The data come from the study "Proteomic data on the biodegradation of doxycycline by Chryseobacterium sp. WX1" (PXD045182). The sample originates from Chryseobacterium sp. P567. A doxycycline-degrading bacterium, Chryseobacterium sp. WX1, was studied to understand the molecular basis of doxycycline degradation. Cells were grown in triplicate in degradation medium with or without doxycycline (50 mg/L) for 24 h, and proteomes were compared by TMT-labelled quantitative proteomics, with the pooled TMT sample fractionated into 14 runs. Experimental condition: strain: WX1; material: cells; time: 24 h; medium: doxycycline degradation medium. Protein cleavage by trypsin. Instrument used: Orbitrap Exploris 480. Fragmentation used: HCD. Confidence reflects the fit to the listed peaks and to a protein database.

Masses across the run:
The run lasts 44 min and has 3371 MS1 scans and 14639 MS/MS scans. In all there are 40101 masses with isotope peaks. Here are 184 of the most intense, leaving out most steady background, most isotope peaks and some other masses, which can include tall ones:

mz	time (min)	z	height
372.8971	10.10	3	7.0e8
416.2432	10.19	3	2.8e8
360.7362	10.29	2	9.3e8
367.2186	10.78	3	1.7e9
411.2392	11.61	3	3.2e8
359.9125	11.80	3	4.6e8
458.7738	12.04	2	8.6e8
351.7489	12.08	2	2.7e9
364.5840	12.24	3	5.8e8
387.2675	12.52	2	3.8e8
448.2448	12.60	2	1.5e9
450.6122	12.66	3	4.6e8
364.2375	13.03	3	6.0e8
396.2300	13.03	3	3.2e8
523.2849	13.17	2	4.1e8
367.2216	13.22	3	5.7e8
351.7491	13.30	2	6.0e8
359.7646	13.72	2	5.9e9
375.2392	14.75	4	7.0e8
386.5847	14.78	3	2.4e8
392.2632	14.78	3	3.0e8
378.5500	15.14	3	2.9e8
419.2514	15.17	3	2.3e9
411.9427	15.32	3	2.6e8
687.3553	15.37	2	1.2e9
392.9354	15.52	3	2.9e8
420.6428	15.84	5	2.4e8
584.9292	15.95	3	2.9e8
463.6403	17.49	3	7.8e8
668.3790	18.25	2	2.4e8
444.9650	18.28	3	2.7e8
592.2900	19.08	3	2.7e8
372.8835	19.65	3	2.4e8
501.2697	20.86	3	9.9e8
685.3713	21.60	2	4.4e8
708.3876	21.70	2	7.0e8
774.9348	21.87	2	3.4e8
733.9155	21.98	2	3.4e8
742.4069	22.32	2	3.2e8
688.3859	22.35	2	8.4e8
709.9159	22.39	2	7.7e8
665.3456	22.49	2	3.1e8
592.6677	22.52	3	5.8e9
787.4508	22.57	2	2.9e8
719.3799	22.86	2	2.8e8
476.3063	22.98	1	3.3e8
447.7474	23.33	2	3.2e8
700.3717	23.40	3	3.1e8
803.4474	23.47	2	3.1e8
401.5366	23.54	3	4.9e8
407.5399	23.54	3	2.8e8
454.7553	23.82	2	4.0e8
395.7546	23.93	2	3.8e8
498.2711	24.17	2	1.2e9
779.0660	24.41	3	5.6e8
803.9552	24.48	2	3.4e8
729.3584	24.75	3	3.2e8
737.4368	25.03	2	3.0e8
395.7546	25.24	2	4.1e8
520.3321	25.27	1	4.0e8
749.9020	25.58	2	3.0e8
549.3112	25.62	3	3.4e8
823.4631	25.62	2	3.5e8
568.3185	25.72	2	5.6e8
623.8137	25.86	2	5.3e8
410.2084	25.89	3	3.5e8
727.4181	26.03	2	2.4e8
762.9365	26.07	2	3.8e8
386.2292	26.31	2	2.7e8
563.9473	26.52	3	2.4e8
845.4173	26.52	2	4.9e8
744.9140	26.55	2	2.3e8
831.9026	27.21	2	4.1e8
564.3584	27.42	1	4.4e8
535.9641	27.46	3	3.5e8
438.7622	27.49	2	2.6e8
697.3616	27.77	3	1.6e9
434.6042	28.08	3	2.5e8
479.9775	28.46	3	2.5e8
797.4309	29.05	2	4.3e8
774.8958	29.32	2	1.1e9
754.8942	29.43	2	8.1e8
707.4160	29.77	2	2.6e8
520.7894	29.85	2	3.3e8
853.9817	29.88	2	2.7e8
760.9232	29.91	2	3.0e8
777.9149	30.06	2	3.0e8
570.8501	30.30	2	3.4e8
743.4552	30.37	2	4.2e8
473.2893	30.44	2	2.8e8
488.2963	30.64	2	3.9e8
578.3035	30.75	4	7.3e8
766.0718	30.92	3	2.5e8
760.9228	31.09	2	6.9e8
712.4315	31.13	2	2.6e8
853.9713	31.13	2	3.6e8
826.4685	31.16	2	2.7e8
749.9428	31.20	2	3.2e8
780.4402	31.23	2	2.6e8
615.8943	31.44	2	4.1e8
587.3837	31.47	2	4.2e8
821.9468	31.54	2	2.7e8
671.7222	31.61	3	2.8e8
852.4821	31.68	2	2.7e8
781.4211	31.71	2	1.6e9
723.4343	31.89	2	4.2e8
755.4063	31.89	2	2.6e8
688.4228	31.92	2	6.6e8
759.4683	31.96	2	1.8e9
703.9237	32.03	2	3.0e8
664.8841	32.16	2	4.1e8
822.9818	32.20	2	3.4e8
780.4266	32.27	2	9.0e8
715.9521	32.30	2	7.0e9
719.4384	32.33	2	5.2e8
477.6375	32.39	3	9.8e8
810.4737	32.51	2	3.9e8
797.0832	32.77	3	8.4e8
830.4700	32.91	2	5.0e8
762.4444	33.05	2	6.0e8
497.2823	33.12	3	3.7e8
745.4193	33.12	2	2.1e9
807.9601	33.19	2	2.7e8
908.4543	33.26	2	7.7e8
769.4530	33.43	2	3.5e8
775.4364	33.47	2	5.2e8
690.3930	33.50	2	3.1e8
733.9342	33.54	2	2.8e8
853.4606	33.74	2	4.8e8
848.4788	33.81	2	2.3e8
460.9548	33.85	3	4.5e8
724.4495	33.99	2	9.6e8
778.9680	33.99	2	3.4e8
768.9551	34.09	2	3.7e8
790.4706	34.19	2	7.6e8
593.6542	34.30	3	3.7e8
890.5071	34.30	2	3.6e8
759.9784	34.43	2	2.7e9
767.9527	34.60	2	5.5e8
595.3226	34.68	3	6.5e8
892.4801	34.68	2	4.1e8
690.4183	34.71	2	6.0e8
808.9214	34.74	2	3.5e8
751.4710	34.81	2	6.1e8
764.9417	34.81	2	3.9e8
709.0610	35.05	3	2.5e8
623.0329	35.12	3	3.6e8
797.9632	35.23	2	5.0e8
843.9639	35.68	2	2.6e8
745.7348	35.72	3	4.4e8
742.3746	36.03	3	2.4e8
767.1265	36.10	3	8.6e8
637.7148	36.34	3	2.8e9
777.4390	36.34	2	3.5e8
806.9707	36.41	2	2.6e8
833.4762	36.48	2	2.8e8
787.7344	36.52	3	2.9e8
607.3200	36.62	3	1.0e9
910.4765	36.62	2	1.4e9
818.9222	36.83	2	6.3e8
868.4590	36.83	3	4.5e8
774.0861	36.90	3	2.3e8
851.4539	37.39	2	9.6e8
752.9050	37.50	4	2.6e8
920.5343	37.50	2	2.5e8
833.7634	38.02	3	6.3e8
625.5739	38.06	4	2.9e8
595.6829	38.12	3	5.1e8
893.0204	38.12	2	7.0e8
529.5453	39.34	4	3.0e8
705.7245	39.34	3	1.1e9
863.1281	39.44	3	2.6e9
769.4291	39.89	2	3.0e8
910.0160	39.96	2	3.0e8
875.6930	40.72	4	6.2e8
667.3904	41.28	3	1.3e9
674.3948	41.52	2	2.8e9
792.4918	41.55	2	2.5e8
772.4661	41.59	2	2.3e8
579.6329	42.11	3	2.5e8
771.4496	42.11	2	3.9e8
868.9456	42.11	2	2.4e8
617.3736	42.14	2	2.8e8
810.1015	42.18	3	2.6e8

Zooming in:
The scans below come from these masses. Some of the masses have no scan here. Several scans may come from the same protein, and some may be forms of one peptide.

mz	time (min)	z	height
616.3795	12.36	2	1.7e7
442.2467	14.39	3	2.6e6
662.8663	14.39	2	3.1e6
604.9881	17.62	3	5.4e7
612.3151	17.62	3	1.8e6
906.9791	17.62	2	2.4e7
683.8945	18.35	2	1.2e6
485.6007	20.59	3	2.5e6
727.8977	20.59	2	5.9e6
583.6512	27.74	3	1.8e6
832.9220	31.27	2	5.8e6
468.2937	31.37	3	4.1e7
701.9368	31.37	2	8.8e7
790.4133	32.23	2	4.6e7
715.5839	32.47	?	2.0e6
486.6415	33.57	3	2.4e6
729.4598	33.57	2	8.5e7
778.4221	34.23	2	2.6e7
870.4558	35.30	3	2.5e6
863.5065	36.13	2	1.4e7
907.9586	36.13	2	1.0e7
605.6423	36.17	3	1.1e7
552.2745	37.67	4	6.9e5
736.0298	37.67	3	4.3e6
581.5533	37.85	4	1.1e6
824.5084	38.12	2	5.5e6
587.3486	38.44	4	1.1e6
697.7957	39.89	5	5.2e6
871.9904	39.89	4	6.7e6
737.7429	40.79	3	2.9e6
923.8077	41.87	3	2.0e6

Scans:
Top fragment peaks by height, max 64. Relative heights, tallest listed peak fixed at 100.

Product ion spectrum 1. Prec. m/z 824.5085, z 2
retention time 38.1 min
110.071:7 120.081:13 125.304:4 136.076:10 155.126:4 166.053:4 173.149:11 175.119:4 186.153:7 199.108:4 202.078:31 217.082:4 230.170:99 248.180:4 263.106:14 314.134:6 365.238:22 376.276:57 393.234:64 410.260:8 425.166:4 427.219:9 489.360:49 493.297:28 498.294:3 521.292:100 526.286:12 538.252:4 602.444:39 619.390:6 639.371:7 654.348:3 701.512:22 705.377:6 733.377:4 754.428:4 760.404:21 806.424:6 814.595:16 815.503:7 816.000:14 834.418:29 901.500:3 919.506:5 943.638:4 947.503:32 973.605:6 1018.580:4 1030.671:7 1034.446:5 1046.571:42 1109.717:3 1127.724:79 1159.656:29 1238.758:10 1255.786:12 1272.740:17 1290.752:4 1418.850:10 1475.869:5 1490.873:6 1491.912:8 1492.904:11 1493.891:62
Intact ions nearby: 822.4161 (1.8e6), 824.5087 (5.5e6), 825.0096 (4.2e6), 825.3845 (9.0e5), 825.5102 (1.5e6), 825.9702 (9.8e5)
Explained peaks: 376.276 -> y1 | 489.360 -> y2 | 602.444 -> y3 | 701.512 -> y4 | 814.595 -> y5 | 943.638 -> y6 | 1030.671 -> y7 | 1127.724 -> y8 | 1255.786 -> y9 | 393.234 -> b1 | 521.292 -> b2 | 705.377 -> b4 | 834.418 -> b5 | 947.503 -> b6 | 1046.571 -> b7 | 1159.656 -> b8 | 1272.740 -> b9 | 1109.717 -> y8-H2O | 1238.758 -> y9-NH3 | 619.390 -> y9-H2O 2+ | 365.238 -> a1 | 493.297 -> a2 | 806.424 -> a5 | 919.506 -> a6 | 1018.580 -> a7 | 815.503 -> prec-H2O 2+ | 816.000 -> prec-NH3 2+ | 217.082 -> internal-SE | 314.134 -> internal-PSE | 427.219 -> internal-PSEL | 526.286 -> internal-PSELV | 639.371 -> internal-PSELVI | 136.076 -> immonium Y | 230.170 -> cleaved tag
Proposed sequence: [+229.1629]-YQPSELVILK[+229.1629]
Confidence in the match: 0.99
Not ruled out: none found

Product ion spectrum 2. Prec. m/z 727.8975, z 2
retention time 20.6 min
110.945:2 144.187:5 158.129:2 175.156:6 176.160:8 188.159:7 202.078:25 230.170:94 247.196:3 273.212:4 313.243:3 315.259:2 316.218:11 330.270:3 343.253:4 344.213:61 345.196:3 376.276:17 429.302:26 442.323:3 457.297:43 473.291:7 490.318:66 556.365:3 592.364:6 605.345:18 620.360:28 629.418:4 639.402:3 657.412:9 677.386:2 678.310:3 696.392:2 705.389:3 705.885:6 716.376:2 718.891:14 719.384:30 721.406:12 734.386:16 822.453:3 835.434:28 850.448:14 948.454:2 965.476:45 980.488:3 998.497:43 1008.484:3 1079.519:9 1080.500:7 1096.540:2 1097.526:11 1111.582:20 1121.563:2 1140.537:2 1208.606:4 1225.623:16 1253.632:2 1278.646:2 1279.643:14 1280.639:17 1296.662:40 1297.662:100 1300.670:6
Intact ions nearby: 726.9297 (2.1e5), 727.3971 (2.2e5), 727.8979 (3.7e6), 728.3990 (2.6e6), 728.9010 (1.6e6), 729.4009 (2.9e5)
Explained peaks: 376.276 -> y1 | 490.318 -> y2 | 605.345 -> y3 | 734.386 -> y4 | 835.434 -> y5 | 998.497 -> y6 | 1111.582 -> y7 | 344.213 -> b1 | 457.297 -> b2 | 620.360 -> b3 | 721.406 -> b4 | 850.448 -> b5 | 965.476 -> b6 | 1079.519 -> b7 | 473.291 -> y2-NH3 | 716.376 -> y4-H2O | 980.488 -> y6-H2O | 948.454 -> b6-NH3 | 316.218 -> a1 | 429.302 -> a2 | 592.364 -> a3 | 822.453 -> a5 | 718.891 -> prec-H2O 2+ | 719.384 -> prec-NH3 2+ | 230.170 -> cleaved tag
Proposed sequence: [+229.1629]-NIYTEDNK[+229.1629]
Confidence in the match: 0.99
Not ruled out: none found

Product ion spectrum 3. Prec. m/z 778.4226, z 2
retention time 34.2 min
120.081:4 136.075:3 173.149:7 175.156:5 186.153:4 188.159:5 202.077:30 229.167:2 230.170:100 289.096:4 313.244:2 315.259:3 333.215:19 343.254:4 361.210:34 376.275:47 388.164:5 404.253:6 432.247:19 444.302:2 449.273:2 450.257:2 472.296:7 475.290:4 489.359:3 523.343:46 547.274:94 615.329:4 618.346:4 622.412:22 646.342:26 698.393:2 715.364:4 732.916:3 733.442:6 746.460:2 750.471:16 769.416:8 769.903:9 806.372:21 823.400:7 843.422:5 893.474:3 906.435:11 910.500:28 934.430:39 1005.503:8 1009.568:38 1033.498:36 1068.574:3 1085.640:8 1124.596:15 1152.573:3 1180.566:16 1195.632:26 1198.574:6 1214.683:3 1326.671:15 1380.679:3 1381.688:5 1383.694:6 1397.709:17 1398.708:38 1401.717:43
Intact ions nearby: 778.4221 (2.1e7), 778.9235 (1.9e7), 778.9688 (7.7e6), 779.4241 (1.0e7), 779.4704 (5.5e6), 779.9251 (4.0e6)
Explained peaks: 376.275 -> y1 | 523.343 -> y2 | 622.412 -> y3 | 750.471 -> y4 | 910.500 -> y5 | 1009.568 -> y6 | 1124.596 -> y7 | 1195.632 -> y8 | 361.210 -> b1 | 432.247 -> b2 | 547.274 -> b3 | 646.342 -> b4 | 806.372 -> b5 | 934.430 -> b6 | 1033.498 -> b7 | 1180.566 -> b8 | 733.442 -> y4-NH3 | 893.474 -> y5-NH3 | 333.215 -> a1 | 404.253 -> a2 | 618.346 -> a4 | 906.435 -> a6 | 1005.503 -> a7 | 1152.573 -> a8 | 769.416 -> prec-H2O 2+ | 769.903 -> prec-NH3 2+ | 289.096 -> internal-C[+57.0215]Q | 388.164 -> internal-VC[+57.0215]Q | 120.081 -> immonium F | 230.170 -> cleaved tag
Proposed sequence: [+229.1629]-MADVC[+57.0215]QVFK[+229.1629]
Confidence in the match: 0.99
Not ruled out: none found

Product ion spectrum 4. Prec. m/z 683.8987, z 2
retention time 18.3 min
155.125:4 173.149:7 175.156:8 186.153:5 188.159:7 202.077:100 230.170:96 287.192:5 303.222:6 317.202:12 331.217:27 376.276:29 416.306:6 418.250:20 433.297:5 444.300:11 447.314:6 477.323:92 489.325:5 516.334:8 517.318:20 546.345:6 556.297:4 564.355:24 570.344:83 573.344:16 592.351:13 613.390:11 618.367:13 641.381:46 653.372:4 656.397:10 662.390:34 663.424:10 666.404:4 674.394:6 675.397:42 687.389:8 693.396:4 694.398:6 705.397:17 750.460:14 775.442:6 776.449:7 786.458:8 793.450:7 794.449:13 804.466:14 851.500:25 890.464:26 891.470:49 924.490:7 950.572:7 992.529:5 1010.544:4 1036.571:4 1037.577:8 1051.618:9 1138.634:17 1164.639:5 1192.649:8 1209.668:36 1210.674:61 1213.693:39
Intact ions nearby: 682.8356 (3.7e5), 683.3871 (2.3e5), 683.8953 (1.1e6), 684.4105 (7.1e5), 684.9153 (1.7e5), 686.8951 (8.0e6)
Explained peaks: 376.276 -> y1 | 477.323 -> y2 | 592.351 -> y3 | 693.396 -> y4 | 794.449 -> y5 | 1036.571 -> y7 | 331.217 -> b1 | 444.300 -> b2 | 573.344 -> b3 | 674.394 -> b4 | 775.442 -> b5 | 890.464 -> b6 | 303.222 -> a1 | 416.306 -> a2 | 230.170 -> cleaved tag
Proposed sequence: [+229.1629]-TIETTN[+0.9840]TK[+229.1629]
Confidence in the match: 0.90
Not ruled out: none found

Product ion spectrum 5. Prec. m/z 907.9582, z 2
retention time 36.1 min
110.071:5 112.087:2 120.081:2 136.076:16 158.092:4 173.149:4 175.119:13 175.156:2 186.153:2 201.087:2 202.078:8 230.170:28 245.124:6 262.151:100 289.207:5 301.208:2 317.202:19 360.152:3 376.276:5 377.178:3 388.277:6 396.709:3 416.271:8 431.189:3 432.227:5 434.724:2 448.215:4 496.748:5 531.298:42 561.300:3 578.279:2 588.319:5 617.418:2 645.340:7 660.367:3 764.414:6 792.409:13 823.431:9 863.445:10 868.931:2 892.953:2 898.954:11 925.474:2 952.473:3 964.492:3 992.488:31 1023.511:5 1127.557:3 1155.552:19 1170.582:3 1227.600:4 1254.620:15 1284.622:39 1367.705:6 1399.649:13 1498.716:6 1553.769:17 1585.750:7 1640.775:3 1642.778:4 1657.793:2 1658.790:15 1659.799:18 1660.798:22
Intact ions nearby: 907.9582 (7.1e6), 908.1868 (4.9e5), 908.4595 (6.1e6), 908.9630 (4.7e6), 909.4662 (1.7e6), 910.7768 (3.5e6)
Explained peaks: 175.119 -> y1 | 262.151 -> y2 | 377.178 -> y3 | 448.215 -> y4 | 561.300 -> y5 | 660.367 -> y6 | 823.431 -> y7 | 952.473 -> y8 | 1023.511 -> y9 | 1170.582 -> y10 | 1227.600 -> y11 | 1284.622 -> y12 | 1399.649 -> y13 | 1498.716 -> y14 | 317.202 -> b1 | 416.271 -> b2 | 531.298 -> b3 | 588.319 -> b4 | 645.340 -> b5 | 792.409 -> b6 | 863.445 -> b7 | 992.488 -> b8 | 1155.552 -> b9 | 1254.620 -> b10 | 1367.705 -> b11 | 1553.769 -> b13 | 158.092 -> y1-NH3 | 245.124 -> y2-NH3 | 360.152 -> y3-NH3 | 431.189 -> y4-NH3 | 289.207 -> a1 | 388.277 -> a2 | 764.414 -> a6 | 964.492 -> a8 | 1127.557 -> a9 | 898.954 -> prec-H2O 2+ | 201.087 -> internal-AE | 112.087 -> immonium R-NH3 | 120.081 -> immonium F | 136.076 -> immonium Y | 230.170 -> cleaved tag
Proposed sequence: [+229.1629]-SVDGGFAEYVIADSR
Confidence in the match: 0.99
Not ruled out: none found

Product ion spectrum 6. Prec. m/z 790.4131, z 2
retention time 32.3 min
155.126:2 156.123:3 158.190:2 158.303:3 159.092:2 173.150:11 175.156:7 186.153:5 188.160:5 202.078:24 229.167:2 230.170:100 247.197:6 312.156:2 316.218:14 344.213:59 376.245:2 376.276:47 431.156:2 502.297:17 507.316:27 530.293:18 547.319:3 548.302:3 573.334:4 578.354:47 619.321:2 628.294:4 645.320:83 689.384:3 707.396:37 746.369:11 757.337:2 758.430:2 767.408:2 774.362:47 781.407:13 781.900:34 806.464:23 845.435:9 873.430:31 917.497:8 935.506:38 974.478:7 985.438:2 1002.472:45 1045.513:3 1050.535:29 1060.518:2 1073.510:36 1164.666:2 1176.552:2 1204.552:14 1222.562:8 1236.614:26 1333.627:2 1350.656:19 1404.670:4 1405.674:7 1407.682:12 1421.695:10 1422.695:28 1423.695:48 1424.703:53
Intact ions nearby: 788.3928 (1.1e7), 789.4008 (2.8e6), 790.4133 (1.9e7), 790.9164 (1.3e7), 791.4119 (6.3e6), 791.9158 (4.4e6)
Explained peaks: 376.276 -> y1 | 507.316 -> y2 | 578.354 -> y3 | 707.396 -> y4 | 806.464 -> y5 | 935.506 -> y6 | 1050.535 -> y7 | 1236.614 -> y8 | 344.213 -> b1 | 530.293 -> b2 | 645.320 -> b3 | 774.362 -> b4 | 873.430 -> b5 | 1002.472 -> b6 | 1073.510 -> b7 | 1204.552 -> b8 | 689.384 -> y4-H2O | 917.497 -> y6-H2O | 628.294 -> b3-NH3 | 757.337 -> b4-NH3 | 985.438 -> b6-NH3 | 316.218 -> a1 | 502.297 -> a2 | 746.369 -> a4 | 845.435 -> a5 | 974.478 -> a6 | 1045.513 -> a7 | 1176.552 -> a8 | 781.407 -> prec-H2O 2+ | 781.900 -> prec-NH3 2+ | 431.156 -> internal-WDE | 159.092 -> immonium W | 230.170 -> cleaved tag
Proposed sequence: [+229.1629]-NWDEVEAMK[+229.1629]
Confidence in the match: 0.99
Not ruled out: none found

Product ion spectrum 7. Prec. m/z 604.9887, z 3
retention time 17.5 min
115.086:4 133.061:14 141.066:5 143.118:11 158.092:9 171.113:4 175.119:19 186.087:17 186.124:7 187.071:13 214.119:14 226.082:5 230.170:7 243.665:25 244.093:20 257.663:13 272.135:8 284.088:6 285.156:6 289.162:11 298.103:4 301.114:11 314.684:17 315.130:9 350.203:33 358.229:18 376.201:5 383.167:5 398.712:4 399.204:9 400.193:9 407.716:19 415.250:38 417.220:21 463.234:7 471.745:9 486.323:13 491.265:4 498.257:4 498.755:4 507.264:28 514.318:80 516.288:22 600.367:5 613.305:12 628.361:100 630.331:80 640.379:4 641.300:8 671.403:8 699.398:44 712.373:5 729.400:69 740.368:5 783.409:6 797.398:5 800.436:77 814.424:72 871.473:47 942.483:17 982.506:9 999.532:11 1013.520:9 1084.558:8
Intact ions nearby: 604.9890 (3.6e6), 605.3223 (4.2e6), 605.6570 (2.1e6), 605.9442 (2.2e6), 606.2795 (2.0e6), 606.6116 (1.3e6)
Explained peaks: 175.119 -> y1 | 289.162 -> y2 | 417.220 -> y3 | 516.288 -> y4 | 630.331 -> y5 | 729.400 -> y6 | 800.436 -> y7 | 871.473 -> y8 | 999.532 -> y9 | 358.229 -> b1 | 415.250 -> b2 | 514.318 -> b3 | 628.361 -> b4 | 699.398 -> b5 | 814.424 -> b6 | 942.483 -> b7 | 1013.520 -> b8 | 1084.558 -> b9 | 158.092 -> y1-NH3 | 272.135 -> y2-NH3 | 400.193 -> y3-NH3 | 613.305 -> y5-NH3 | 712.373 -> y6-NH3 | 783.409 -> y7-NH3 | 982.506 -> y9-NH3 | 797.398 -> b6-NH3 | 486.323 -> a3 | 600.367 -> a4 | 671.403 -> a5 | 143.118 -> internal-AV-CO | 171.113 -> internal-AV | 186.087 -> internal-NA | 186.124 -> internal-VN-CO | 187.071 -> internal-AD | 214.119 -> internal-VN | 244.093 -> internal-DQ | 285.156 -> internal-VNA | 301.114 -> internal-NAD | 315.130 -> internal-ADQ | 230.170 -> cleaved tag
Proposed sequence: [+229.1629]-QGVNADQAAVNVQNR
Confidence in the match: 0.99
Not ruled out: none found

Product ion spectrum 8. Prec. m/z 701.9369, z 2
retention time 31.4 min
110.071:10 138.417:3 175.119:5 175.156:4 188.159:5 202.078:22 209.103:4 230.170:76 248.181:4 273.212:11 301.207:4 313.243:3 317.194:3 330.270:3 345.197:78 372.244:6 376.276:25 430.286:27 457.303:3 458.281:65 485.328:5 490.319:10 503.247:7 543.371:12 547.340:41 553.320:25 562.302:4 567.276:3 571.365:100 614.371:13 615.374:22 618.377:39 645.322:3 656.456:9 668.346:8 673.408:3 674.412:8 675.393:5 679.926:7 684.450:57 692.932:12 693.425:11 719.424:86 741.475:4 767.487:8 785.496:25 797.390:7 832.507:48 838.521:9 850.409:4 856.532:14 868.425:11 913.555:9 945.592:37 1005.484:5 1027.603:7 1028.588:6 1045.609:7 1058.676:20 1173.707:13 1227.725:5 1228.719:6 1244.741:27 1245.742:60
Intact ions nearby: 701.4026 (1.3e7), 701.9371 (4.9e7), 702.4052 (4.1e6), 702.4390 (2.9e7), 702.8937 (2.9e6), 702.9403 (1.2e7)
Explained peaks: 376.276 -> y1 | 490.319 -> y2 | 547.340 -> y3 | 618.377 -> y4 | 719.424 -> y5 | 832.507 -> y6 | 945.592 -> y7 | 1058.676 -> y8 | 345.197 -> b1 | 458.281 -> b2 | 571.365 -> b3 | 684.450 -> b4 | 785.496 -> b5 | 856.532 -> b6 | 913.555 -> b7 | 1027.603 -> b8 | 767.487 -> b5-H2O | 838.521 -> b6-H2O | 430.286 -> a2 | 543.371 -> a3 | 656.456 -> a4 | 692.932 -> prec-H2O 2+ | 693.425 -> prec-NH3 2+ | 230.170 -> cleaved tag
Proposed sequence: [+229.1629]-DILITAGNK[+229.1629]
Confidence in the match: 0.99
Not ruled out: none found

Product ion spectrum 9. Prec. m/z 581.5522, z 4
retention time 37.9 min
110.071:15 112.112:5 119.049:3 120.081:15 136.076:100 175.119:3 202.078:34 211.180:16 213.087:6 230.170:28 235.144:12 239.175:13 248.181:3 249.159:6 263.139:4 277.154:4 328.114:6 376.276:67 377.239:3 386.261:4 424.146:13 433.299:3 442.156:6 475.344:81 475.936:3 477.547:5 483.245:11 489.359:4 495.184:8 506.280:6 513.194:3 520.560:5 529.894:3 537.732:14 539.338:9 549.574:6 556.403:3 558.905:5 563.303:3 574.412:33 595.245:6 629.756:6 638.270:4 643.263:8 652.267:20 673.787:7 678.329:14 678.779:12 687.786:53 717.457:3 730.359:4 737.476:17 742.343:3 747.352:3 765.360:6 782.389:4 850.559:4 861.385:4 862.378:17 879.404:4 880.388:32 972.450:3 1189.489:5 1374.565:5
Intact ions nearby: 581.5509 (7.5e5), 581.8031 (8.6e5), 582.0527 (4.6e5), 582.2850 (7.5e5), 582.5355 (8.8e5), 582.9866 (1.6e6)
Explained peaks: 376.276 -> y1 | 475.344 -> y2 | 574.412 -> y3 | 737.476 -> y4 | 850.559 -> y5 | 377.239 -> b1 | 506.280 -> b2 | 563.303 -> b3 | 678.329 -> b4 | 765.360 -> b5 | 862.378 -> b6 | 1189.489 -> b9 | 1374.565 -> b11 | 556.403 -> y3-H2O | 747.352 -> b5-H2O | 213.087 -> internal-PD | 235.144 -> internal-YV-CO | 249.159 -> internal-LY-CO | 263.139 -> internal-YV | 277.154 -> internal-LY | 328.114 -> internal-PDD | 442.156 -> internal-PDDN | 513.194 -> internal-PDDNA | 120.081 -> immonium F | 136.076 -> immonium Y | 230.170 -> cleaved tag
Proposed sequence: [+229.1629]-FEGDSN[-17.0265]PDDNAVLYVVK[+229.1629]
Confidence in the match: 0.30
Not ruled out: none found

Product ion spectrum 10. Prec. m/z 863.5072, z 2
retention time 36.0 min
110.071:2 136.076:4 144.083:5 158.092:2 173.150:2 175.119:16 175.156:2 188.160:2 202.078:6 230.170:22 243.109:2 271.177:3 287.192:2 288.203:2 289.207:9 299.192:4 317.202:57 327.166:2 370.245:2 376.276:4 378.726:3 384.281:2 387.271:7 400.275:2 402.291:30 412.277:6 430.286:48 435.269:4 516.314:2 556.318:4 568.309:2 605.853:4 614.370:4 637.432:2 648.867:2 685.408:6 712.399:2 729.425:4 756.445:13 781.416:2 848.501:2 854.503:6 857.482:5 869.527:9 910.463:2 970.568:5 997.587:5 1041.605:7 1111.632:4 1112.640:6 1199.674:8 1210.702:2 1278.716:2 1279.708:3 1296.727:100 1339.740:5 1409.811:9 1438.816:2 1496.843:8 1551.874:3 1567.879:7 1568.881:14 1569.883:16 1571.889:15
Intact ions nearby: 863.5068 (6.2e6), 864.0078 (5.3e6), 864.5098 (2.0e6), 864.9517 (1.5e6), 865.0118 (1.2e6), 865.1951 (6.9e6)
Explained peaks: 175.119 -> y1 | 288.203 -> y2 | 387.271 -> y3 | 516.314 -> y4 | 729.425 -> y6 | 857.482 -> y7 | 970.568 -> y8 | 1041.605 -> y9 | 1112.640 -> y10 | 1199.674 -> y11 | 1296.727 -> y12 | 648.867 -> y12 2+ | 1409.811 -> y13 | 317.202 -> b1 | 430.286 -> b2 | 614.370 -> b4 | 685.408 -> b5 | 756.445 -> b6 | 869.527 -> b7 | 997.587 -> b8 | 1111.632 -> b9 | 1210.702 -> b10 | 1339.740 -> b11 | 1438.816 -> b12 | 158.092 -> y1-NH3 | 271.177 -> y2-NH3 | 370.245 -> y3-NH3 | 712.399 -> y6-NH3 | 1278.716 -> y12-H2O | 1279.708 -> y12-NH3 | 412.277 -> b2-H2O | 289.207 -> a1 | 402.291 -> a2 | 854.503 -> prec-H2O 2+ | 243.109 -> internal-QN | 327.166 -> internal-PSAA | 568.309 -> internal-PSAALQ | 230.170 -> cleaved tag
Proposed sequence: [+229.1629]-SIPSAALQNVEVLR
Confidence in the match: 0.99
Not ruled out: none found

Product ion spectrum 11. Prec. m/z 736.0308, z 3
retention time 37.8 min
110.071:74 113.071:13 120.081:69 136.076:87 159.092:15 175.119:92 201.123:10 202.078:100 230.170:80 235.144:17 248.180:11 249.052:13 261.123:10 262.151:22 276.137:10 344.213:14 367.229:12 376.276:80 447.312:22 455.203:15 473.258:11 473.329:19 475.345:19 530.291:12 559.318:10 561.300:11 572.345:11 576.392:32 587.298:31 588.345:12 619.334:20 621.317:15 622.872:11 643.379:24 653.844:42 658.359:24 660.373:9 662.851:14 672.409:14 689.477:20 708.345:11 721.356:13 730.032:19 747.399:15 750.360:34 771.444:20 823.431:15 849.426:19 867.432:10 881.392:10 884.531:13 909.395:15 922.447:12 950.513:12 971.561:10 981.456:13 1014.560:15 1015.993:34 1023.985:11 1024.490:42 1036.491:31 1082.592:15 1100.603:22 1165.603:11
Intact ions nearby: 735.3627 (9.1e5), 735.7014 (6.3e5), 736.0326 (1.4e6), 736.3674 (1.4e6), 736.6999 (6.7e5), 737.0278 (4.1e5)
Compared with scan 5, the neutral mass is about 391.17 Da heavier. Shared peaks include that scan's y1, y2, y5, y6 and y7. Shifted by that mass: that scan's b3 to 922.447 (b7 here), b5 to 1036.491 (b9 here).
Explained peaks: 175.119 -> y1 | 262.151 -> y2 | 561.300 -> y5 | 660.373 -> y6 | 823.431 -> y7 | 344.213 -> b1 | 621.317 -> b4 | 708.345 -> b5 | 922.447 -> b7 | 1036.491 -> b9 | 120.081 -> immonium F | 136.076 -> immonium Y | 230.170 -> cleaved tag
Proposed sequence: [+229.1629]-NGGYSVDGGFAEYVIADSR
Confidence in the match: 0.90
Not ruled out: none found

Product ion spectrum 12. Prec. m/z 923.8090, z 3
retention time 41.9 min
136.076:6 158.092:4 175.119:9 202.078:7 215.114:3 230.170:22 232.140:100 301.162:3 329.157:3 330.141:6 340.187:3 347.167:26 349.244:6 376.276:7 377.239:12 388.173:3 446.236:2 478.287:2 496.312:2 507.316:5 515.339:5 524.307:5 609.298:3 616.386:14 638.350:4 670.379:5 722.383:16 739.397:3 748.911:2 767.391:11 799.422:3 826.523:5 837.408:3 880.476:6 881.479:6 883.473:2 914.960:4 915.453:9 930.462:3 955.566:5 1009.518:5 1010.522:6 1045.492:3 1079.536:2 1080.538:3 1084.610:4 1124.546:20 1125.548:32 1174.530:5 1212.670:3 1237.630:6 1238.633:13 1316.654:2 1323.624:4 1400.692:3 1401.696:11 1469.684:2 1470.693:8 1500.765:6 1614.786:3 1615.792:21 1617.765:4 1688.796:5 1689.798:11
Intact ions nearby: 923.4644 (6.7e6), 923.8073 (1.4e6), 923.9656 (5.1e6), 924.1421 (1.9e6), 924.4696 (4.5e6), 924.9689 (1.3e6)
Explained peaks: 376.276 -> y1 | 507.316 -> y2 | 670.379 -> y3 | 799.422 -> y4 | 930.462 -> y5 | 1045.492 -> y6 | 1174.530 -> y7 | 515.339 -> b3 | 616.386 -> b4 | 826.523 -> b6 | 955.566 -> b7 | 1084.610 -> b8 | 1212.670 -> b9 | 136.076 -> immonium Y | 230.170 -> cleaved tag
Proposed sequence: [+229.1629]-SVVTPLEEQINGVEDMEYMK[+229.1629]
Confidence in the match: 0.90
Not ruled out: none found

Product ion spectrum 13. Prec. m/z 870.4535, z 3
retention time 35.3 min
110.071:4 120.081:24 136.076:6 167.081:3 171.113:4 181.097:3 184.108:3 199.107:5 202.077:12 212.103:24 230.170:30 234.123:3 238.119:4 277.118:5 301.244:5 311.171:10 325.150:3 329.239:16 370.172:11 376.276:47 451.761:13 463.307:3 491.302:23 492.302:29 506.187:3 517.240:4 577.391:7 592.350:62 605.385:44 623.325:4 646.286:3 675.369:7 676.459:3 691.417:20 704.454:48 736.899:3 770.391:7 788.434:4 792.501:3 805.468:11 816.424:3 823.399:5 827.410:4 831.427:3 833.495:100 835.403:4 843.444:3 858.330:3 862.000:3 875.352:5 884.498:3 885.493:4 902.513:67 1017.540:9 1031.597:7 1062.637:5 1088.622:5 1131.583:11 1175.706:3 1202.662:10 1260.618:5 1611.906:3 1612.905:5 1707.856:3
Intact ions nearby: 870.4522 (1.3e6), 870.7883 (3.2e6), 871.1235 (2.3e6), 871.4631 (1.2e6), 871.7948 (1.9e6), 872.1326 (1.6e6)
Explained peaks: 376.276 -> y1 | 491.302 -> y2 | 592.350 -> y3 | 691.417 -> y4 | 805.468 -> y5 | 902.513 -> y6 | 451.761 -> y6 2+ | 1017.540 -> y7 | 1131.583 -> y8 | 1260.618 -> y9 | 329.239 -> b1 | 492.302 -> b2 | 605.385 -> b3 | 704.454 -> b4 | 833.495 -> b5 | 1031.597 -> b7 | 1088.622 -> b8 | 1202.662 -> b9 | 1707.856 -> b13 | 788.434 -> y5-NH3 | 884.498 -> y6-H2O | 885.493 -> y6-NH3 | 301.244 -> a1 | 577.391 -> a3 | 676.459 -> a4 | 171.113 -> internal-PT-CO | 181.097 -> internal-PT-H2O | 184.108 -> internal-PN-CO | 199.107 -> internal-PT | 212.103 -> internal-PN | 277.118 -> internal-FE | 311.171 -> internal-PNV | 370.172 -> internal-PTGN | 506.187 -> internal-FEND | 517.240 -> internal-PTGNF | 646.286 -> internal-PTGNFE | 120.081 -> immonium F | 136.076 -> immonium Y | 230.170 -> cleaved tag
Proposed sequence: [+229.1629]-VYIVEPTGNFENDPNVTDK[+229.1629]
Confidence in the match: 0.99
Not ruled out: none found

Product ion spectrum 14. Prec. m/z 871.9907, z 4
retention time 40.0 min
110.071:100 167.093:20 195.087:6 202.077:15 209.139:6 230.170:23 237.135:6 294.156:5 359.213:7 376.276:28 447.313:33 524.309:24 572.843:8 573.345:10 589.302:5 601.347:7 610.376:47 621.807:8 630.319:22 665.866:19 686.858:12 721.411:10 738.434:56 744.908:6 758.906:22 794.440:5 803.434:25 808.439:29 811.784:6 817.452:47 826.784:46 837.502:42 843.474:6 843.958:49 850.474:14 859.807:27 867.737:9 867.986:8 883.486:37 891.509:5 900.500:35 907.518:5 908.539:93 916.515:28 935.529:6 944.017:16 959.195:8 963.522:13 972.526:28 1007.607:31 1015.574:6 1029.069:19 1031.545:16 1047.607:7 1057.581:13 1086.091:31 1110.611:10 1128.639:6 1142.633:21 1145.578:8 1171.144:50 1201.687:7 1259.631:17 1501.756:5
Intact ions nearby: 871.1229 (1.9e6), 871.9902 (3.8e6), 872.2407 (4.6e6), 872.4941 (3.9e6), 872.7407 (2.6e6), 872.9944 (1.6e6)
Explained peaks: 376.276 -> y1 | 447.313 -> y2 | 610.376 -> y3 | 738.434 -> y4 | 837.502 -> y5 | 908.539 -> y6 | 1007.607 -> y7 | 843.474 -> y15 2+ | 359.213 -> b1 | 589.302 -> b3 | 1047.607 -> b5 | 524.309 -> b5 2+ | 1201.687 -> b7 | 601.347 -> b7 2+ | 665.866 -> b8 2+ | 758.906 -> b9 2+ | 808.439 -> b10 2+ | 843.958 -> b11 2+ | 900.500 -> b12 2+ | 944.017 -> b13 2+ | 972.526 -> b14 2+ | 1029.069 -> b15 2+ | 1057.581 -> b16 2+ | 1086.091 -> b17 2+ | 1142.633 -> b18 2+ | 1171.144 -> b19 2+ | 826.784 -> b20 3+ | 859.807 -> b21 3+ | 883.486 -> b22 3+ | 916.515 -> b23 3+ | 959.195 -> b24 3+ | 721.411 -> y4-NH3 | 891.509 -> y6-NH3 | 963.522 -> b14-H2O 2+ | 867.737 -> prec-NH3 4+ | 167.093 -> internal-GH-CO | 195.087 -> internal-GH | 209.139 -> internal-HV-CO | 237.135 -> internal-HV | 294.156 -> internal-GHV | 110.071 -> immonium H | 230.170 -> cleaved tag | 867.986 -> prec-NH3 4+ 13C
Proposed sequence: [+229.1629]-ETETK[+229.1629]PGEWVAISGIGGLGHVAVQYAK[+229.1629]
Confidence in the match: 0.99
Not ruled out: none found

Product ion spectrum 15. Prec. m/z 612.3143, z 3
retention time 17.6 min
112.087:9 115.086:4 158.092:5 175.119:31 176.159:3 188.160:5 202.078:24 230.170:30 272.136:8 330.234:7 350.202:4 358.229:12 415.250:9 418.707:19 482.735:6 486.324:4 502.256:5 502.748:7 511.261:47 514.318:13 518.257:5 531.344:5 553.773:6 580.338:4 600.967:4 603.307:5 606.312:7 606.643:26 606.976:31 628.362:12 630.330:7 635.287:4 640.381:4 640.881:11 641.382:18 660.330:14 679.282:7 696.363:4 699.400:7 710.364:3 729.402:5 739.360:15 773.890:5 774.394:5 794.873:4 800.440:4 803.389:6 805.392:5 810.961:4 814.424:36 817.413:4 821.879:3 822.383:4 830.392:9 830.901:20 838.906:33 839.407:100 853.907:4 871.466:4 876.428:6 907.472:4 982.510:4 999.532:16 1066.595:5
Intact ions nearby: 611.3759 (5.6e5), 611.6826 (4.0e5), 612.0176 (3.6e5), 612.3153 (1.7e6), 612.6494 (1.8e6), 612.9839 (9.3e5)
Against scan 7, this peptide measures about 21.98 Da heavier. The peaks in common include scan 7's b3, b4, b5, y1, y5, y6, y7 and y9.
Explained peaks: 175.119 -> y1 | 630.330 -> y5 | 729.402 -> y6 | 800.440 -> y7 | 999.532 -> y9 | 739.360 -> y14 2+ | 358.229 -> b1 | 415.250 -> b2 | 514.318 -> b3 | 628.362 -> b4 | 699.400 -> b5 | 158.092 -> y1-NH3 | 272.136 -> y2-NH3 | 982.510 -> y9-NH3 | 330.234 -> a1 | 486.324 -> a3 | 606.312 -> prec-H2O 3+ | 606.643 -> prec-NH3 3+ | 112.087 -> immonium R-NH3 | 230.170 -> cleaved tag | 606.976 -> prec-NH3 3+ 13C
Proposed sequence: [+229.1629]-QGVNADQAAVNVQNR and a sodium ion in place of a proton (+21.982 Da), position not fixed by the fragments
Confidence in the match: 0.90
Not ruled out: none found

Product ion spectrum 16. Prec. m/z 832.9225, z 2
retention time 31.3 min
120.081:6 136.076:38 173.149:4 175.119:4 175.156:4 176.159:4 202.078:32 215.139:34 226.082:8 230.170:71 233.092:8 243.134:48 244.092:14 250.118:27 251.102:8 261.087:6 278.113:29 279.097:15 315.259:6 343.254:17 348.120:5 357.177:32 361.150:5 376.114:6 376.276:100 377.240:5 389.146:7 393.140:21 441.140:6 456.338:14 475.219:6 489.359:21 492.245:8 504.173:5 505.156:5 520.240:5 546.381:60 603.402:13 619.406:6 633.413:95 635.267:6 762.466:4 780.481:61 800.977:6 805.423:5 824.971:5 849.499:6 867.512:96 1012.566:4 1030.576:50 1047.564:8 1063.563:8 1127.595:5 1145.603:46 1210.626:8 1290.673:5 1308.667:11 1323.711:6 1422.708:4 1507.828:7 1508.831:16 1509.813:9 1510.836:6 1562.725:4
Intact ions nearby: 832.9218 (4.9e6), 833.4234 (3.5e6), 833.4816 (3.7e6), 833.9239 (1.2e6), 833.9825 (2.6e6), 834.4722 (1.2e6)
Explained peaks: 376.276 -> y1 | 489.359 -> y2 | 546.381 -> y3 | 633.413 -> y4 | 780.481 -> y5 | 867.512 -> y6 | 1030.576 -> y7 | 1145.603 -> y8 | 1308.667 -> y9 | 1422.708 -> y10 | 243.134 -> b2 | 357.177 -> b3 | 520.240 -> b4 | 635.267 -> b5 | 762.466 -> y5-H2O | 849.499 -> y6-H2O | 1012.566 -> y7-H2O | 1127.595 -> y8-H2O | 215.139 -> a2 | 492.245 -> a4 | 226.082 -> internal-EN-H2O | 233.092 -> internal-YS-H2O | 244.092 -> internal-EN | 250.118 -> internal-NY-CO | 251.102 -> internal-YS | 278.113 -> internal-NY | 279.097 -> internal-YD | 393.140 -> internal-NYD | 120.081 -> immonium F | 136.076 -> immonium Y | 230.170 -> cleaved tag
Proposed sequence: LENYDYSFSGIK[+229.1629]
Confidence in the match: 0.99
Not ruled out: none found

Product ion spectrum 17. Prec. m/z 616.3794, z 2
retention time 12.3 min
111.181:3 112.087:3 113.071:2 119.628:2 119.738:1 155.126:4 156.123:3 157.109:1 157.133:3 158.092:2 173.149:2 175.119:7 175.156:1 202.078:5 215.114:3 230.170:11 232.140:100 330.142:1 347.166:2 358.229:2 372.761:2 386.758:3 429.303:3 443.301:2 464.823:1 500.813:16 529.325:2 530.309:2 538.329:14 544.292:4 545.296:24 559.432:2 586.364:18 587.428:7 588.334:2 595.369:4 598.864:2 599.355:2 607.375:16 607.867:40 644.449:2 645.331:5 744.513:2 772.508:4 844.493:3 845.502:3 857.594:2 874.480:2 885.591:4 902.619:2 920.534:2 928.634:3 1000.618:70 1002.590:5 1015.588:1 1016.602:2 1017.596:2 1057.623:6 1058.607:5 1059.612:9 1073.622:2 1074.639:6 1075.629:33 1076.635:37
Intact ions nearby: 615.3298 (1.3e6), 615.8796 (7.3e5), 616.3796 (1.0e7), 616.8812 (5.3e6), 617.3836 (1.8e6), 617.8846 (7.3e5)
Explained peaks: 175.119 -> y1 | 232.140 -> y2 | 347.166 -> y3 | 645.331 -> y6 | 587.428 -> b1 | 644.449 -> b2 | 772.508 -> b3 | 885.591 -> b4 | 443.301 -> b4 2+ | 1000.618 -> b5 | 500.813 -> b5 2+ | 529.325 -> b6 2+ | 157.109 -> y1-H2O | 158.092 -> y1-NH3 | 215.114 -> y2-NH3 | 330.142 -> y3-NH3 | 559.432 -> a1 | 744.513 -> a3 | 857.594 -> a4 | 607.375 -> prec-H2O 2+ | 607.867 -> prec-NH3 2+ | 112.087 -> immonium R-NH3 | 230.170 -> cleaved tag
Proposed sequence: [+229.1629]-K[+229.1629]GQIDGR
Confidence in the match: 0.99
Not ruled out: none found

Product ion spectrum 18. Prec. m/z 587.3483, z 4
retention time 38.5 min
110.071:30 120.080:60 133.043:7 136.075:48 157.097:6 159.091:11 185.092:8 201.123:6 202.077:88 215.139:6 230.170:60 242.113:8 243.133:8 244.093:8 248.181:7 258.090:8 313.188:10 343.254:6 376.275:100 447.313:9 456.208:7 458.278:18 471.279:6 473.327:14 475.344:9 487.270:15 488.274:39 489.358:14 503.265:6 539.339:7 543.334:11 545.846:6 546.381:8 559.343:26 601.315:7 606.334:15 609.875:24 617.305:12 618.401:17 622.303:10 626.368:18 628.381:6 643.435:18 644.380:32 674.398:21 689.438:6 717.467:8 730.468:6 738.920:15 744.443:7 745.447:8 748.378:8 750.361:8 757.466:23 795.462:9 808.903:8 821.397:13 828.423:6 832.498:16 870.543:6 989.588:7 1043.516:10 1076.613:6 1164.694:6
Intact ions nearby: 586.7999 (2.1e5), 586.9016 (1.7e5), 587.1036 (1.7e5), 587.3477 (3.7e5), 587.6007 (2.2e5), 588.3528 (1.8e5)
Explained peaks: 376.275 -> y1 | 475.344 -> y2 | 545.846 -> y5 2+ | 609.875 -> y7 2+ | 674.398 -> y8 2+ | 738.920 -> y9 2+ | 795.462 -> y10 2+ | 343.254 -> b1 | 543.334 -> b3 | 644.380 -> b4 | 757.466 -> b5 | 870.543 -> b6 | 626.368 -> b4-H2O | 230.170 -> cleaved tag
Proposed sequence: [+229.1629]-LAETILEEGAK[+229.1629]EEVK[+229.1629]
Confidence in the match: 0.99
Not ruled out: none found

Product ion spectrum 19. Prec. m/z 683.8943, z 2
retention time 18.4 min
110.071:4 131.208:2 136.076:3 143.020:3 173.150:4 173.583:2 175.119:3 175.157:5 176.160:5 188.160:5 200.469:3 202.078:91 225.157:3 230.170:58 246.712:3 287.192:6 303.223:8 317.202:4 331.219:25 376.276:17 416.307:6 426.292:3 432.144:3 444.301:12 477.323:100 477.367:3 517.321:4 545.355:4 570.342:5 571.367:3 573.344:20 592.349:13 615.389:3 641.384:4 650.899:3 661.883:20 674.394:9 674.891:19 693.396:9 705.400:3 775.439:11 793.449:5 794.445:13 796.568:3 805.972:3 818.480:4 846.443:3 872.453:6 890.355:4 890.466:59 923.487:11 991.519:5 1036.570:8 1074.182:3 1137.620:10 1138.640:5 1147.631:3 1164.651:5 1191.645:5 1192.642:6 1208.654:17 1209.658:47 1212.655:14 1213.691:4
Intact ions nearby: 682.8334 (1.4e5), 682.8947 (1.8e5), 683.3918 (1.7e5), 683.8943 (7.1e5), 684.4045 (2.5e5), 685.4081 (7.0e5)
The same precursor as scan 4 and at about the same time. Shared peaks include that scan's b5, b6, y1, y2, y3, y4, y5 and y7.
Explained peaks: 376.276 -> y1 | 477.323 -> y2 | 592.349 -> y3 | 693.396 -> y4 | 794.445 -> y5 | 923.487 -> y6 | 1036.570 -> y7 | 331.219 -> b1 | 444.301 -> b2 | 573.344 -> b3 | 674.394 -> b4 | 775.439 -> b5 | 890.466 -> b6 | 991.519 -> b7 | 426.292 -> b2-H2O | 872.453 -> b6-H2O | 303.223 -> a1 | 416.307 -> a2 | 674.891 -> prec-H2O 2+ | 230.170 -> cleaved tag
Proposed sequence: [+229.1629]-TIETTN[+0.9840]TK[+229.1629]
Confidence in the match: 0.99
Not ruled out: none found

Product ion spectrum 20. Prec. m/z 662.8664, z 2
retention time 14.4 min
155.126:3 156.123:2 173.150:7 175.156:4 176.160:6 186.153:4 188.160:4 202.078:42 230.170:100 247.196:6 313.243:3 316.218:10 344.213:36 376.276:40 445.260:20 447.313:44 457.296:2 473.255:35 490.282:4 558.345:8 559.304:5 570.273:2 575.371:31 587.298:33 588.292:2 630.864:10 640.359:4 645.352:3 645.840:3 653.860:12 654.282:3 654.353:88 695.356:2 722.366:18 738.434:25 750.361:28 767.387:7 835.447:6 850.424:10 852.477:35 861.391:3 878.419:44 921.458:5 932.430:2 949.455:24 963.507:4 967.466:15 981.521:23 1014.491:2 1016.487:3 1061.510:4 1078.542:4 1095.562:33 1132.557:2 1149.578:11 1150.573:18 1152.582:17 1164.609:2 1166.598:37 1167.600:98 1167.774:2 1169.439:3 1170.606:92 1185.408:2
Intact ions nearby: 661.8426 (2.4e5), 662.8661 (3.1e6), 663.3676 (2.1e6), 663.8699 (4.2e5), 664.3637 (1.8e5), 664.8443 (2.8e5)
Explained peaks: 376.276 -> y1 | 447.313 -> y2 | 575.371 -> y3 | 738.434 -> y4 | 852.477 -> y5 | 981.521 -> y6 | 344.213 -> b1 | 473.255 -> b2 | 587.298 -> b3 | 750.361 -> b4 | 878.419 -> b5 | 949.455 -> b6 | 558.345 -> y3-NH3 | 835.447 -> y5-NH3 | 963.507 -> y6-H2O | 570.273 -> b3-NH3 | 861.391 -> b5-NH3 | 932.430 -> b6-NH3 | 316.218 -> a1 | 445.260 -> a2 | 559.304 -> a3 | 722.366 -> a4 | 850.424 -> a5 | 921.458 -> a6 | 653.860 -> prec-H2O 2+ | 654.353 -> prec-NH3 2+ | 230.170 -> cleaved tag
Proposed sequence: [+229.1629]-NENYQAK[+229.1629]
Confidence in the match: 0.99
Not ruled out: none found

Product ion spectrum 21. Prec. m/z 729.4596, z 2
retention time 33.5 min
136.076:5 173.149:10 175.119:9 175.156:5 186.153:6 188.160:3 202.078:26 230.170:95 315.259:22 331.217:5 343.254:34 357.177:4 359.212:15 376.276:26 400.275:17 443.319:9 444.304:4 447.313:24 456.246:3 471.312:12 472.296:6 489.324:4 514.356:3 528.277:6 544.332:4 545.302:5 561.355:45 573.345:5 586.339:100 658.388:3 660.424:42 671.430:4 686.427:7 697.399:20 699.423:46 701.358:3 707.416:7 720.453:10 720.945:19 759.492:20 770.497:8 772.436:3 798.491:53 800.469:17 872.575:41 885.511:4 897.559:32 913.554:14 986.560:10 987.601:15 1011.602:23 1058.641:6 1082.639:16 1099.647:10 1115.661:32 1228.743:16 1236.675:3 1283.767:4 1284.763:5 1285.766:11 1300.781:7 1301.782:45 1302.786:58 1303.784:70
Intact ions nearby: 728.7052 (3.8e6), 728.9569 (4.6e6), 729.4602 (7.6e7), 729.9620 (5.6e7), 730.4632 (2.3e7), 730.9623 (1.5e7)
Explained peaks: 376.276 -> y1 | 447.313 -> y2 | 561.355 -> y3 | 660.424 -> y4 | 759.492 -> y5 | 872.575 -> y6 | 987.601 -> y7 | 1058.641 -> y8 | 1115.661 -> y9 | 343.254 -> b1 | 400.275 -> b2 | 471.312 -> b3 | 586.339 -> b4 | 699.423 -> b5 | 798.491 -> b6 | 897.559 -> b7 | 1011.602 -> b8 | 1082.639 -> b9 | 544.332 -> y3-NH3 | 315.259 -> a1 | 443.319 -> a3 | 671.430 -> a5 | 770.497 -> a6 | 720.453 -> prec-H2O 2+ | 720.945 -> prec-NH3 2+ | 357.177 -> internal-GADL | 230.170 -> cleaved tag
Proposed sequence: [+229.1629]-LGADLVVNAK[+229.1629]
Confidence in the match: 0.99
Not ruled out: none found

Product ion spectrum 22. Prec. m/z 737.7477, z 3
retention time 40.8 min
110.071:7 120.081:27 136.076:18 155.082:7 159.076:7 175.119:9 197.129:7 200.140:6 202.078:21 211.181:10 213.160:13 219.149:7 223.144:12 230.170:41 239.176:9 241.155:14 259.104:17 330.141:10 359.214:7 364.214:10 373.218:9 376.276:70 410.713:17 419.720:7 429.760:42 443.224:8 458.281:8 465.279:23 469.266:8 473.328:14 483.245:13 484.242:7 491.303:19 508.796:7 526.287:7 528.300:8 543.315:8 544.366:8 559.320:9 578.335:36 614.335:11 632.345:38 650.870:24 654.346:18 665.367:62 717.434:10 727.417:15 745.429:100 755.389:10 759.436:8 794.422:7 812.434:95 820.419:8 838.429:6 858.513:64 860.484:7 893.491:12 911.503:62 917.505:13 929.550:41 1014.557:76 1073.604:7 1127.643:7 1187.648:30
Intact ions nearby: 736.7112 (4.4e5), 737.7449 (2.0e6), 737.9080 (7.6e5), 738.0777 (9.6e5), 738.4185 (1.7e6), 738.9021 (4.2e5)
Explained peaks: -
Proposed sequence: unassigned

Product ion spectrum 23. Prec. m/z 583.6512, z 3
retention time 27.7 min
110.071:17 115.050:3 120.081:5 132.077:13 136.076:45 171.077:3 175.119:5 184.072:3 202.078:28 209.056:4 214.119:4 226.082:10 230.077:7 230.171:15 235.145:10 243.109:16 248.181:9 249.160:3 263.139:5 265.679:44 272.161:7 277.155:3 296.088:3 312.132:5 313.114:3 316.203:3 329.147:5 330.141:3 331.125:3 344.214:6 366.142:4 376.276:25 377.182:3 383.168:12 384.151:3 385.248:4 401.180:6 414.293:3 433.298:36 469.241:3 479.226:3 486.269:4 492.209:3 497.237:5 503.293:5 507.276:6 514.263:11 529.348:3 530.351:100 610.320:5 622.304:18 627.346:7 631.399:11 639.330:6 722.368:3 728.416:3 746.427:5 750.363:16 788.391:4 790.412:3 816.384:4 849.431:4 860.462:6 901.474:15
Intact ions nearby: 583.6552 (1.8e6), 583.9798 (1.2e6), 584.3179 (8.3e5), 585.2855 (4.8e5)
Explained peaks: 376.276 -> y1 | 433.298 -> y2 | 530.351 -> y3 | 265.679 -> y3 2+ | 631.399 -> y4 | 316.203 -> y4 2+ | 746.427 -> y5 | 860.462 -> y6 | 243.109 -> b2 | 330.141 -> b3 | 401.180 -> b4 | 514.263 -> b5 | 627.346 -> b6 | 790.412 -> b7 | 728.416 -> y5-H2O | 226.082 -> b2-NH3 | 312.132 -> b3-H2O | 313.114 -> b3-NH3 | 383.168 -> b4-H2O | 384.151 -> b4-NH3 | 497.237 -> b5-NH3 | 610.320 -> b6-NH3 | 486.269 -> a5 | 214.119 -> internal-VN | 230.077 -> internal-ND | 235.145 -> internal-YV-CO | 249.160 -> internal-IY-CO | 263.139 -> internal-YV | 272.161 -> internal-SAL | 277.155 -> internal-IY | 329.147 -> internal-VND | 331.125 -> internal-NDT | 377.182 -> internal-YVN | 385.248 -> internal-SALI | 492.209 -> internal-YVND | 136.076 -> immonium Y | 230.171 -> cleaved tag
Proposed sequence: NQSALIYVNDTPGK[+229.1629]
Confidence in the match: 0.99
Not ruled out: none found

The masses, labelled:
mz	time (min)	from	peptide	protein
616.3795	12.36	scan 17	[+229.1629]-K[+229.1629]GQIDGR	adhP
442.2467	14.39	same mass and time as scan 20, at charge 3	[+229.1629]-NENYQAK[+229.1629]	TonB-dependent receptor (A0AAD0YWA3)
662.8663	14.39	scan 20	[+229.1629]-NENYQAK[+229.1629]	TonB-dependent receptor (A0AAD0YWA3)
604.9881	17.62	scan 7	[+229.1629]-QGVNADQAAVNVQNR	Efflux RND transporter permease subunit (A0A411DRR7)
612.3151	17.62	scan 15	[+229.1629]-QGVNADQAAVNVQNR + a sodium ion in place of a proton (+21.982 Da) (site open)	Efflux RND transporter permease subunit (A0A411DRR7)
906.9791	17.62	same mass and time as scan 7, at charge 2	[+229.1629]-QGVNADQAAVNVQNR	Efflux RND transporter permease subunit (A0A411DRR7)
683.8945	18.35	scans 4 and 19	[+229.1629]-TIETTN[+0.9840]TK[+229.1629]	ATP-binding cassette domain-containing protein (A0A411DP97)
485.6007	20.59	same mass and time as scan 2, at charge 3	[+229.1629]-NIYTEDNK[+229.1629]	Efflux RND transporter permease subunit (A0A411DRR7)
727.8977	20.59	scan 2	[+229.1629]-NIYTEDNK[+229.1629]	Efflux RND transporter permease subunit (A0A411DRR7)
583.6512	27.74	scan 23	NQSALIYVNDTPGK[+229.1629]	TonB-dependent receptor (A0AAD0YWA3)
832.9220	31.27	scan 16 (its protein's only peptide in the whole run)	LENYDYSFSGIK[+229.1629]	tsaD (rests on one peptide)
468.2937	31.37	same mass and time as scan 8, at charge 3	[+229.1629]-DILITAGNK[+229.1629]	ATP-binding cassette domain-containing protein (A0A411DP97)
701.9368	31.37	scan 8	[+229.1629]-DILITAGNK[+229.1629]	ATP-binding cassette domain-containing protein (A0A411DP97)
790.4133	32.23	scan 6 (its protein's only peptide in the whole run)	[+229.1629]-NWDEVEAMK[+229.1629]	Short-chain dehydrogenase (A0A0N0IUV3) (rests on one peptide)
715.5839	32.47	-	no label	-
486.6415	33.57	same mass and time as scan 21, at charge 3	[+229.1629]-LGADLVVNAK[+229.1629]	adhP
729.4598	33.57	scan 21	[+229.1629]-LGADLVVNAK[+229.1629]	adhP
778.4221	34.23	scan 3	[+229.1629]-MADVC[+57.0215]QVFK[+229.1629]	DUF1697 domain-containing protein (A0AAD0YTR2)
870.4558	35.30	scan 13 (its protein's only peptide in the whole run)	[+229.1629]-VYIVEPTGNFENDPNVTDK[+229.1629]	arr (rests on one peptide)
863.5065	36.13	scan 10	[+229.1629]-SIPSAALQNVEVLR	TonB-dependent receptor (A0AAD0YWA3)
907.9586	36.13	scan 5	[+229.1629]-SVDGGFAEYVIADSR	adhP
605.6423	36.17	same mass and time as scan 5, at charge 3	[+229.1629]-SVDGGFAEYVIADSR	adhP
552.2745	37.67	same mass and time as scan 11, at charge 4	[+229.1629]-NGGYSVDGGFAEYVIADSR	adhP
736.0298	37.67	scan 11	[+229.1629]-NGGYSVDGGFAEYVIADSR	adhP
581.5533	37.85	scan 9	[+229.1629]-FEGDSN[-17.0265]PDDNAVLYVVK[+229.1629] (only a guess)	Phosphoribosylpyrophosphate synthetase (A0A411DSE5), if the peptide is right
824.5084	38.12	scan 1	[+229.1629]-YQPSELVILK[+229.1629]	Phosphoribosylpyrophosphate synthetase (A0A411DSE5)
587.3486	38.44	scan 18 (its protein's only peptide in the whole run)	[+229.1629]-LAETILEEGAK[+229.1629]EEVK[+229.1629]	Enoyl-CoA hydratase/isomerase family protein (A0A411DSQ5) (rests on one peptide)
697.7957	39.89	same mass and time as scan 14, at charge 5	[+229.1629]-ETETK[+229.1629]PGEWVAISGIGGLGHVAVQYAK[+229.1629]	adhP
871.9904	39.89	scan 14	[+229.1629]-ETETK[+229.1629]PGEWVAISGIGGLGHVAVQYAK[+229.1629]	adhP
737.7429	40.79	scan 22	no label	-
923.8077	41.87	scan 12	[+229.1629]-SVVTPLEEQINGVEDMEYMK[+229.1629]	Efflux RND transporter permease subunit (A0A411DRR7)

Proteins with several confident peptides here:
- Scans 2, 7, 12 and 15: 3 peptides of Efflux RND transporter permease subunit (EU348_18560, A0A411DRR7, Chryseobacterium indologenes). These scans cover residues 60-79, 96-110 and 141-148 of its 1052 residues.
- Scans 4, 8 and 19: 2 peptides of ATP-binding cassette domain-containing protein (EU348_13405, A0A411DP97, Chryseobacterium indologenes). These scans cover residues 223-231 and 256-263 of its 271 residues.
- Scans 5, 11, 14, 17 and 21: 5 peptides of alcohol dehydrogenase (adhP, A0A411DJ47, Chryseobacterium indologenes). These scans cover residues 115-133, 163-189, 211-220 and 329-335 of its 344 residues.
- Scans 10, 20 and 23: 3 peptides of TonB-dependent receptor (EG352_10160, A0AAD0YWA3, Chryseobacterium indologenes). These scans cover residues 119-132, 141-154 and 409-415 of its 806 residues.